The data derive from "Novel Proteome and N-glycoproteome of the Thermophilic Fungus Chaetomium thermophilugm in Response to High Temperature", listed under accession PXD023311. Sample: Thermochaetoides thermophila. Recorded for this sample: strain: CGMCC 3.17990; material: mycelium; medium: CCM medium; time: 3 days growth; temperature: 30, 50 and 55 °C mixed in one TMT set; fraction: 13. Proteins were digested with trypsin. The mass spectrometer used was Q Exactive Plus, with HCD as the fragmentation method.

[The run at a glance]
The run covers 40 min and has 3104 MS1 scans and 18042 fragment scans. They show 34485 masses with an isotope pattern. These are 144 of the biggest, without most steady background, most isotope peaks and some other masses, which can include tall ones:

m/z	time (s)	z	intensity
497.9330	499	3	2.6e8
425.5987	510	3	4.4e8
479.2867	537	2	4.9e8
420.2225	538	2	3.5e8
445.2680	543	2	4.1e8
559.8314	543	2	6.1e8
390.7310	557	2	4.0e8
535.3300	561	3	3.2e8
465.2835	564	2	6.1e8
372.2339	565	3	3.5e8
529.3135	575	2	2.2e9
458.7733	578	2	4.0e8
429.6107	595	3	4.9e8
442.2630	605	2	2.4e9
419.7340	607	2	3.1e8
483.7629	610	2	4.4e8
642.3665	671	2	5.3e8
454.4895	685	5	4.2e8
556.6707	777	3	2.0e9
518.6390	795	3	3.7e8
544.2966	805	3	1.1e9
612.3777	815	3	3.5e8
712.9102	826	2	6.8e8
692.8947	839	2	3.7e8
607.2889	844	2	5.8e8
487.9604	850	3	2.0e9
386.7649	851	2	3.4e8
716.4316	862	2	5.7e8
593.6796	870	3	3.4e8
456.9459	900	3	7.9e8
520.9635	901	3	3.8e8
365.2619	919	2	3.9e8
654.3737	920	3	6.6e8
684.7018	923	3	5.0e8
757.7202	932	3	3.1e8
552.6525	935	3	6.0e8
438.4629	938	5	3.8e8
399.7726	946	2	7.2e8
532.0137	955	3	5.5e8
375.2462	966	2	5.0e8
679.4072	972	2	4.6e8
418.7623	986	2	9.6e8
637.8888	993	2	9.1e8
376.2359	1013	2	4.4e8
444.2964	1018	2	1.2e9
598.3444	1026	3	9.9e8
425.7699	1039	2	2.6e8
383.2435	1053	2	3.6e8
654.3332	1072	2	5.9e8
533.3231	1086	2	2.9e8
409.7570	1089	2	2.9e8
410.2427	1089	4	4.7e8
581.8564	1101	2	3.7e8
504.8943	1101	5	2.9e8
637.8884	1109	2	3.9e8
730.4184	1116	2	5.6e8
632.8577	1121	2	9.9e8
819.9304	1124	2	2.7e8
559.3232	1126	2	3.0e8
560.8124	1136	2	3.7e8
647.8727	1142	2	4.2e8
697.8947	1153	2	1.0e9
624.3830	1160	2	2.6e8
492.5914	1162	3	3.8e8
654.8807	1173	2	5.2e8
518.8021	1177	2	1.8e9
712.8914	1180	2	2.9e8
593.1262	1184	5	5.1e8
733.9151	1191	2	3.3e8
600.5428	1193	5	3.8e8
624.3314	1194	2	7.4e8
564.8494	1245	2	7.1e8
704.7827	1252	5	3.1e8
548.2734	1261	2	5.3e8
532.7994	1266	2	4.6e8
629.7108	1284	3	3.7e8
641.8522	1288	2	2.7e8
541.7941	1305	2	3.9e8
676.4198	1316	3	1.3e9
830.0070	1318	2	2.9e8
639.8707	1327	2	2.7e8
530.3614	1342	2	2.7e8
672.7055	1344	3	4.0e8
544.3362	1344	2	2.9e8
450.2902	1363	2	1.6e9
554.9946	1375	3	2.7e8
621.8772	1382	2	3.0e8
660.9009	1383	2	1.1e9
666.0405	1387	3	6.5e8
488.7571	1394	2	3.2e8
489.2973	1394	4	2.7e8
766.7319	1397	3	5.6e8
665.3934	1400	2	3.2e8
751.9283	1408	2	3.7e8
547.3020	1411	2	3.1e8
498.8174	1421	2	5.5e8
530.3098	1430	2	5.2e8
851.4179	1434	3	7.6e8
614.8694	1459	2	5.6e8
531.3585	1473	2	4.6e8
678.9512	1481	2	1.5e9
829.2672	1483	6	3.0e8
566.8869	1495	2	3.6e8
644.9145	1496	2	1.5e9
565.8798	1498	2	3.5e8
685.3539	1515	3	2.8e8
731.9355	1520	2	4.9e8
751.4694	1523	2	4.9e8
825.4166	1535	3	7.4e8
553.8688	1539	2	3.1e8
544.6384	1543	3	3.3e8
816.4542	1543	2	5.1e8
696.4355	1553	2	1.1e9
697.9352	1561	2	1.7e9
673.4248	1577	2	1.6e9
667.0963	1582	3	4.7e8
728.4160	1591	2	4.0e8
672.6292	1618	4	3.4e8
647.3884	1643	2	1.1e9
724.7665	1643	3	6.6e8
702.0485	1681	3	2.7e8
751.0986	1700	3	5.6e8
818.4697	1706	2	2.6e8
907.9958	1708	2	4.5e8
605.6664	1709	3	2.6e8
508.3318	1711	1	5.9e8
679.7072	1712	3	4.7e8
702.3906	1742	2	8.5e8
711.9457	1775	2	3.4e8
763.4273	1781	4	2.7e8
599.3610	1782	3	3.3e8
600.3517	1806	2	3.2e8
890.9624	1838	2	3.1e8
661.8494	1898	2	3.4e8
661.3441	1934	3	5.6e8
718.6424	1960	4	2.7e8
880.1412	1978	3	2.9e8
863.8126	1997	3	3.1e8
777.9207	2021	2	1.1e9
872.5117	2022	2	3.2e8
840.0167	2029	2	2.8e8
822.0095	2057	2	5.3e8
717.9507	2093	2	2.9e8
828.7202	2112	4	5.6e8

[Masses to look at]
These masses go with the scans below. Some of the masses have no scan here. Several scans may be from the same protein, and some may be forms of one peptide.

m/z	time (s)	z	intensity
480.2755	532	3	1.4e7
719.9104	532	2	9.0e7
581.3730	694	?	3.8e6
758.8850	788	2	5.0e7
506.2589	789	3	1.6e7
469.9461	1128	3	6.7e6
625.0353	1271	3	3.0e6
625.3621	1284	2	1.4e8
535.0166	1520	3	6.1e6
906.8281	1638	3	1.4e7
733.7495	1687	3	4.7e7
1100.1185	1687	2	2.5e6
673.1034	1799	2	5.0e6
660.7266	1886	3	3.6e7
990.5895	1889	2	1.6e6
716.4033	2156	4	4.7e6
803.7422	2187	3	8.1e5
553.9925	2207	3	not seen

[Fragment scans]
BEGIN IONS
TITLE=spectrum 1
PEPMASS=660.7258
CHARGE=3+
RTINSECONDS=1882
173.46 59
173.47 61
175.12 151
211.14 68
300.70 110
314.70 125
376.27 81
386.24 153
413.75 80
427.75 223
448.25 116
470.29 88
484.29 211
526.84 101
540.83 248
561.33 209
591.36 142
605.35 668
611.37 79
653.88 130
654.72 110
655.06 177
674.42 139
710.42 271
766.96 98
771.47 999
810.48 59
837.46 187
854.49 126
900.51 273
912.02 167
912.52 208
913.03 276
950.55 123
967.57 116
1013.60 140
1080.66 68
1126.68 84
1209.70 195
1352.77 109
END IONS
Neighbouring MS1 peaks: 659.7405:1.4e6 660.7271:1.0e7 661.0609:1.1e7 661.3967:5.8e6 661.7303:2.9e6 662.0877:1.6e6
Possible sequences:
1. [TMT6plex]-LREPELLEPLLSSVR [99%]
Fragment annotation:
771.47,y7
605.35,b8(2+)
900.51,y8
710.42,b10(2+)
540.83,b7(2+)
427.75,b5(2+)
484.29,b6(2+)
561.33,y5
1209.70,b8
837.46,b5-NH3
655.06,precursor-H2O(3+) M+1
386.24,y7(2+)
175.12,y1
1013.60,y9
674.42,y6
653.88,b9(2+)
854.49,b5
314.70,b3(2+)
950.55,b6-NH3
967.57,b6
448.25,y4
654.72,precursor-H2O(3+)
1352.77,y12
766.96,b11(2+)
1126.68,y10
611.37,b3-NH3
211.14,int PL
1080.66,b7
810.48,b12(2+)

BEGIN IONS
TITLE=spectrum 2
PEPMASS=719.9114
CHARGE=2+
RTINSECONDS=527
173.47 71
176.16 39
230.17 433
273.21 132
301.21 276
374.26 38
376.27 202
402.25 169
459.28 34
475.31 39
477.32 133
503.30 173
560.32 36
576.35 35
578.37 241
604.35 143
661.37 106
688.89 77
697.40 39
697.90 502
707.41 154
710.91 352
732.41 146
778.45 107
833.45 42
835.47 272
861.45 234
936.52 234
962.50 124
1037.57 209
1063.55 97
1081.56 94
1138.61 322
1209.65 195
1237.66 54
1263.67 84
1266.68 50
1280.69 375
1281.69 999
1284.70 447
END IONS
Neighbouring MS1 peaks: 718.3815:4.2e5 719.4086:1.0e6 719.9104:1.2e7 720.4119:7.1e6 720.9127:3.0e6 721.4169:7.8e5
Possible sequences:
1. [TMT6plex]-ATTTGAETTK[TMT6plex] [99%]
Fragment annotation:
230.17,intact tag
710.91,precursor-H2O(2+)
1138.61,y9
301.21,b1
835.47,y6
578.37,y3
861.45,b7
936.52,y7
1037.57,y8
376.27,y1
503.30,b3
402.25,b2
707.41,y4
732.41,b6
604.35,b4
477.32,y2
273.21,a1
962.50,b8
778.45,y5
661.37,b5
1063.55,b9
833.45,a7
475.31,a3
374.26,a2
576.35,a4

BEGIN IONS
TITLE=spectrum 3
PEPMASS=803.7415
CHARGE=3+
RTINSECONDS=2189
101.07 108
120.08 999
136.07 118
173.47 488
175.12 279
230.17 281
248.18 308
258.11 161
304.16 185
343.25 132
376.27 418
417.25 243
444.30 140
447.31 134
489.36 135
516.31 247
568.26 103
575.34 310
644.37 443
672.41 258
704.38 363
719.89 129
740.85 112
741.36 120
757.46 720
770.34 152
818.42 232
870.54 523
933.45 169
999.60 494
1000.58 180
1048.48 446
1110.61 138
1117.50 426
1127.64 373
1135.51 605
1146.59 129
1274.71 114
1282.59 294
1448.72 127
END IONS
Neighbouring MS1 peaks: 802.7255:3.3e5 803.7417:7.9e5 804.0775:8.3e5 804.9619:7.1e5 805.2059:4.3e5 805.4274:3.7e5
Possible sequences:
1. [TMT6plex]-LTMENDDSFQELLQVLER [99%]
Fragment annotation:
120.08,immonium F
757.46,y6
1135.51,b8
870.54,y7
1048.48,b7
644.37,y5
1117.50,b8-H2O
1127.64,y9
704.38,b4
575.34,b3
1282.59,b9
230.17,intact tag
175.12,y1
516.31,y4
417.25,y3
818.42,b5
304.16,y2
933.45,b6
258.11,int QE
444.30,b2
1110.61,y9-NH3
343.25,b1
1274.71,y10
101.07,immonium Q

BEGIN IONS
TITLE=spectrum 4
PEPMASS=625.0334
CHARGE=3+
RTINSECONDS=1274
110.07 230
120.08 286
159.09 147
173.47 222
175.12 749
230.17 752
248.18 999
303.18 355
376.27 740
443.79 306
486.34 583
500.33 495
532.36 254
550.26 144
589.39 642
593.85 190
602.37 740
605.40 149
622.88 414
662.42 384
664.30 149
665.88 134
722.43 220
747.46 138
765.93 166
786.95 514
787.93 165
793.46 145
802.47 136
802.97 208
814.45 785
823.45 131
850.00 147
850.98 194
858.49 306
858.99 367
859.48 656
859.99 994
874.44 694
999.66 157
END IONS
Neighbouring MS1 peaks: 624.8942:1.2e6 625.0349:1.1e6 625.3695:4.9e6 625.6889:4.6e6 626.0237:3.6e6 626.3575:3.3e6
Possible sequences:
1. [TMT6plex]-IK[TMT6plex]EGIPLNPYDR [99%]
Fragment annotation:
230.17,intact tag
175.12,y1
874.44,y7
500.33,b5(2+)
662.42,b8(2+)
443.79,b4(2+)
765.93,y11(2+)
999.66,b5
605.40,b7(2+)
664.30,y5
850.00,b11(2+)
550.26,y4

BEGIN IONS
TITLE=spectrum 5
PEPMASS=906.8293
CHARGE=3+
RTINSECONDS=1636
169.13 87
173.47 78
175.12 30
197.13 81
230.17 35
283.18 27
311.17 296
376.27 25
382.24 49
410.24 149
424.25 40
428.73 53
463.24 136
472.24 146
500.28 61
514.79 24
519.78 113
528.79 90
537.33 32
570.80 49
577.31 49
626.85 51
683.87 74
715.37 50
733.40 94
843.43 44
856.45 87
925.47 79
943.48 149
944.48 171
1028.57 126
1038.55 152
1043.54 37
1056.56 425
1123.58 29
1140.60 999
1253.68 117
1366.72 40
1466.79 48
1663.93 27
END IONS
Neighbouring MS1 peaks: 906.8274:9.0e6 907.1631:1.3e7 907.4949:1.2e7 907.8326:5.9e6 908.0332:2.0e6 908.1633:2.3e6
Possible sequences:
1. [TMT6plex]-H[Carbamidomethyl]LGFDSIPVNVIPVTQSQPVER [90%]
Fragment annotation:
1140.60,y10
1056.56,b7
311.17,int PVN
944.48,y8
1038.55,b7-H2O
410.24,int PVNV
943.48,b6
472.24,b6(2+)
463.24,b6-H2O(2+)
1028.57,a7
1253.68,y11
519.78,b7-H2O(2+)
733.40,b11(2+)
528.79,b7(2+)
856.45,b5
169.13,int PV-CO
197.13,int PV
925.47,b6-H2O
683.87,b10(2+)
500.28,y4
428.73,b5(2+)
626.85,b9(2+)
715.37,y6
577.31,b8(2+)
570.80,y10(2+)
1466.79,y13
843.43,y7
424.25,b1
1366.72,b10
1043.54,y9
230.17,intact tag
537.33,b2
175.12,y1

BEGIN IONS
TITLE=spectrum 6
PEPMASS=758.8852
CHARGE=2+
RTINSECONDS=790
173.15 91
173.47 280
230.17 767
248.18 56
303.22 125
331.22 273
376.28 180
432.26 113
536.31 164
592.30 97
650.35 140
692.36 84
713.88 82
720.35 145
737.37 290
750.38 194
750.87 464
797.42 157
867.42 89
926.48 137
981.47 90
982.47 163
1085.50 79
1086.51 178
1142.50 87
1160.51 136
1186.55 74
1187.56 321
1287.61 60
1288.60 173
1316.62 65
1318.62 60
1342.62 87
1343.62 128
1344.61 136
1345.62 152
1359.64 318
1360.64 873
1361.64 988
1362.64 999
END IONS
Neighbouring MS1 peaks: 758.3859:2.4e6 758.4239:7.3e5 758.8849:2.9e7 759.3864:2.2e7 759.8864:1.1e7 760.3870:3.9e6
Possible sequences:
1. [TMT6plex]-TTC[Carbamidomethyl]QFNC[Carbamidomethyl]K[TMT6plex] [99%]
Fragment annotation:
230.17,intact tag
331.22,b1
376.28,y1
536.31,y2
797.42,y4
720.35,b4
650.35,y3
303.22,a1
432.26,b2
592.30,b3
981.47,b6
867.42,b5
692.36,a4
1085.50,y6
1186.55,y7

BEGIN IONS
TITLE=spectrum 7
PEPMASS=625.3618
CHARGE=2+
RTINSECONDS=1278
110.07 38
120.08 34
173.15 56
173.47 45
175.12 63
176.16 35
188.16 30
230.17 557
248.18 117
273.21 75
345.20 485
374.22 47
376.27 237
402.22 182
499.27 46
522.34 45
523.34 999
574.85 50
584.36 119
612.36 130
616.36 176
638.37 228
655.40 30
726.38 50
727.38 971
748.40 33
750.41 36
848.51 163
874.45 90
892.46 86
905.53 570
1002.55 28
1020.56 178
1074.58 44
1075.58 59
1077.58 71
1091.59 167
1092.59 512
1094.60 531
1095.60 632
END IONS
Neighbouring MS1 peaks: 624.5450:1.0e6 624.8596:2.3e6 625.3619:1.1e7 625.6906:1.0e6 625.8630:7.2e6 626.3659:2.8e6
Possible sequences:
1. [TMT6plex]-DGPIDFK[TMT6plex] [99%]
Fragment annotation:
523.34,y2
727.38,b5
905.53,y6
230.17,intact tag
345.20,b1
376.27,y1
638.37,y3
402.22,b2
616.36,precursor-H2O(2+)
848.51,y5
612.36,b4
584.36,a4
874.45,b6
374.22,a2
499.27,b3
120.08,immonium F

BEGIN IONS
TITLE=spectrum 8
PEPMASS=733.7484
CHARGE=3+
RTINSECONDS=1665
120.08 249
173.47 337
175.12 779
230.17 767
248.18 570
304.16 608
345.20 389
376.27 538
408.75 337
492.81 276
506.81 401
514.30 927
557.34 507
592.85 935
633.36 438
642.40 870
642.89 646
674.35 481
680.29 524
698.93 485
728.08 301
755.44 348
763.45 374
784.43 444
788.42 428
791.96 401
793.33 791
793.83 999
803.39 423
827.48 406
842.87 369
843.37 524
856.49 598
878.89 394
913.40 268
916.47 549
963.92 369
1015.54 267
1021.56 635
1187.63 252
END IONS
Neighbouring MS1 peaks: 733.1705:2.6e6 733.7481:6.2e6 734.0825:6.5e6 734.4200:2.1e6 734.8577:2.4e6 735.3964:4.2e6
Possible sequences:
1. [TMT6plex]-DNK[TMT6plex]PVTAVIEGALEER [99%]
Fragment annotation:
592.85,b7(2+)
175.12,y1
230.17,intact tag
304.16,y2
916.47,y8
557.34,b6(2+)
698.93,b9(2+)
674.35,y6
803.39,y7
827.48,b12(2+)
506.81,b5(2+)
791.96,b11(2+)
345.20,b1
763.45,b10(2+)
408.75,b3(2+)
728.08,precursor-NH3(3+)
1015.54,y9
1187.63,y11

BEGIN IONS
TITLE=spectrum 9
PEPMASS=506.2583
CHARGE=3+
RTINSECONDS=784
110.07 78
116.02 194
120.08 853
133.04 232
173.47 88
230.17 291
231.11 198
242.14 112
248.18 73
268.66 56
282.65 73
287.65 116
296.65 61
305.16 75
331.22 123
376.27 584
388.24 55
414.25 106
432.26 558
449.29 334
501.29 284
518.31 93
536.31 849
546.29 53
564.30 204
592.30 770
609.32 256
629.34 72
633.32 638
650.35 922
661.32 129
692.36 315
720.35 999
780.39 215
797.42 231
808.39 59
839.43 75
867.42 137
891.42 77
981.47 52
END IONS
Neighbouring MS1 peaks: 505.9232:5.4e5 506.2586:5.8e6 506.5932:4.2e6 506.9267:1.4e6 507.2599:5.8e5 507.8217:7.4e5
The same neutral mass as scan 6, at another charge and at about the same time. The peaks in common include that scan's b3, b4, b5, b6, y1, y2, y3 and y4.
Possible sequences:
1. [TMT6plex]-TTC[Carbamidomethyl]QFNC[Carbamidomethyl]K[TMT6plex] [99%]
Fragment annotation:
720.35,b4
650.35,y3
120.08,immonium F
536.31,y2
592.30,b3
633.32,y3-NH3
376.27,y1
432.26,b2
692.36,a4
230.17,intact tag
133.04,immonium C(cam)
797.42,y4
780.39,y4-NH3
564.30,a3
867.42,b5
331.22,b1
414.25,b2-H2O
839.43,a5
268.66,y2(2+)
981.47,b6

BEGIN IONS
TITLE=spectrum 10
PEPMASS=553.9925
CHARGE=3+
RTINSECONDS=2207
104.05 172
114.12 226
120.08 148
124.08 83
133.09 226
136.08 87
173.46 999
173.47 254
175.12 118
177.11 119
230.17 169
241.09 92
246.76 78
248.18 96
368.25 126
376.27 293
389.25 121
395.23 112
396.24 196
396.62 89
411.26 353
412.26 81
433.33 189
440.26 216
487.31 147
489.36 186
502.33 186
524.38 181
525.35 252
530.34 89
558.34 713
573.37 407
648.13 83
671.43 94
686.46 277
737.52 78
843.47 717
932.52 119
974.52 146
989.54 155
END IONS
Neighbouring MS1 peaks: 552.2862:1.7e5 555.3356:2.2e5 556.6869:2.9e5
Possible sequences:
1. [TMT6plex]-ASVALGDMLALITR [99%]
Fragment annotation:
843.47,b7
558.34,b4
573.37,y5
686.46,y6
502.33,y4
104.05,immonium M
230.17,intact tag
989.54,y9
487.31,b3
974.52,b8
389.25,y3
932.52,y8
175.12,y1
671.43,b5
530.34,a4

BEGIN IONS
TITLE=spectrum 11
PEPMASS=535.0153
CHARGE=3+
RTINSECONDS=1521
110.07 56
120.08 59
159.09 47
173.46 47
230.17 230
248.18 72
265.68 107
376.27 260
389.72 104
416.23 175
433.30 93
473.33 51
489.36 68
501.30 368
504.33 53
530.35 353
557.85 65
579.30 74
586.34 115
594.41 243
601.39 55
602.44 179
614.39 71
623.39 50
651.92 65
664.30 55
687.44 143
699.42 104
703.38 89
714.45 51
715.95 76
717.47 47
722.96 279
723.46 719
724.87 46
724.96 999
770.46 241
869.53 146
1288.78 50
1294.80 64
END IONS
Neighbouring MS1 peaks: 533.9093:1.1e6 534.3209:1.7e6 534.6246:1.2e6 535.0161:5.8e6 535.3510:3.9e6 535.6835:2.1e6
Possible sequences:
1. [TMT6plex]-ADIK[TMT6plex]DLLK[TMT6plex] [99%]
Fragment annotation:
501.30,b5(2+)
376.27,y1
594.41,y6(2+)
230.17,intact tag
602.44,y3
416.23,b2
614.39,b7(2+)
489.36,y2
557.85,b6(2+)
651.92,y7(2+)
717.47,y4

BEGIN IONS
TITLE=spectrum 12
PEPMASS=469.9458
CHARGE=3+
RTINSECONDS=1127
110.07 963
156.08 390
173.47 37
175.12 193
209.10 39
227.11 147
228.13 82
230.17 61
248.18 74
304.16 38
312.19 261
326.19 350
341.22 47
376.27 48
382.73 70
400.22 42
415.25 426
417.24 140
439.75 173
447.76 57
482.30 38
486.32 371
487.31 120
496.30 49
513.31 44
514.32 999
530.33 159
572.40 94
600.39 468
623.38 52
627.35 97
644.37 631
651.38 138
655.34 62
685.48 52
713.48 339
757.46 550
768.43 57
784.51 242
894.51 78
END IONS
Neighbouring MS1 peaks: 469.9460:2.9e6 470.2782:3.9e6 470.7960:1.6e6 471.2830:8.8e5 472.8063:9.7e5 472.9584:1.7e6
Possible sequences:
1. [TMT6plex]-ANVHLNILER [99%]
Fragment annotation:
514.32,b3
110.07,immonium H
644.37,y5
757.46,y6
415.25,b2
486.32,a3
326.19,b4(2+)
175.12,y1
439.75,b6(2+)
530.33,y4
417.24,y3
651.38,b4
627.35,y5-NH3
228.13,int LN
894.51,y7
382.73,b5(2+)
230.17,intact tag
447.76,y7(2+)
623.38,a4
496.30,b7(2+)
341.22,int LNI
400.22,y3-NH3
304.16,y2

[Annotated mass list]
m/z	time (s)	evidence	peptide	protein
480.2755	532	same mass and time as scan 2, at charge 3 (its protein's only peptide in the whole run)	[TMT6plex]-ATTTGAETTK[TMT6plex]	Calnexin-like protein (G0SBH4) (rests on one peptide)
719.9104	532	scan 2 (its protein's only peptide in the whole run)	[TMT6plex]-ATTTGAETTK[TMT6plex]	Calnexin-like protein (G0SBH4) (rests on one peptide)
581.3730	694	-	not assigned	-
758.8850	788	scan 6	[TMT6plex]-TTC[Carbamidomethyl]QFNC[Carbamidomethyl]K[TMT6plex]	Survival factor 1 (G0S4L4)
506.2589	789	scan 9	[TMT6plex]-TTC[Carbamidomethyl]QFNC[Carbamidomethyl]K[TMT6plex]	Survival factor 1 (G0S4L4)
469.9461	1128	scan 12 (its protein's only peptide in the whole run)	[TMT6plex]-ANVHLNILER	Fatty acid hydroxylase domain-containing protein (G0S586) (rests on one peptide)
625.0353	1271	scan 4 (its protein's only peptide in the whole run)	[TMT6plex]-IK[TMT6plex]EGIPLNPYDR	NADH:flavin oxidoreductase/NADH oxidase N-terminal domain-containing protein (G0S7C6) (rests on one peptide)
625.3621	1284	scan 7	[TMT6plex]-DGPIDFK[TMT6plex]	Survival factor 1 (G0S4L4)
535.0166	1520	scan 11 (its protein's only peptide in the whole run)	[TMT6plex]-ADIK[TMT6plex]DLLK[TMT6plex]	mRNA N(6)-methyladenine demethylase (G0SAC9) (rests on one peptide)
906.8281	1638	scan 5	[TMT6plex]-H[Carbamidomethyl]LGFDSIPVNVIPVTQSQPVER	40S ribosomal protein S17-like protein (G0S871)
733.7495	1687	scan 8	[TMT6plex]-DNK[TMT6plex]PVTAVIEGALEER	Survival factor 1 (G0S4L4)
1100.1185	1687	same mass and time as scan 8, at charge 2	[TMT6plex]-DNK[TMT6plex]PVTAVIEGALEER	Survival factor 1 (G0S4L4)
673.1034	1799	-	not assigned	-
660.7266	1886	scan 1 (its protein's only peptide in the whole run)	[TMT6plex]-LREPELLEPLLSSVR	Coatomer subunit beta (G0S6G7) (rests on one peptide)
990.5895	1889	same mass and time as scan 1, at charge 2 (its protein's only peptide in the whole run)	[TMT6plex]-LREPELLEPLLSSVR	Coatomer subunit beta (G0S6G7) (rests on one peptide)
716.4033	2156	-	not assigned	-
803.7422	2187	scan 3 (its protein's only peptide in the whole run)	[TMT6plex]-LTMENDDSFQELLQVLER	Anaphase promoting complex subunit 10-like protein (G0RYR2) (rests on one peptide)
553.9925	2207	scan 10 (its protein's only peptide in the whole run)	[TMT6plex]-ASVALGDMLALITR	Integral membrane bound transporter domain-containing protein (G0SDA4) (rests on one peptide)

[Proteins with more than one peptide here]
- Scans 6, 7, 8 and 9: 3 peptides of Survival factor 1 (CTHT_0031420, G0S4L4, Chaetomium thermophilum). These scans cover residues 84-91, 198-204 and 302-317 of its 381 residues.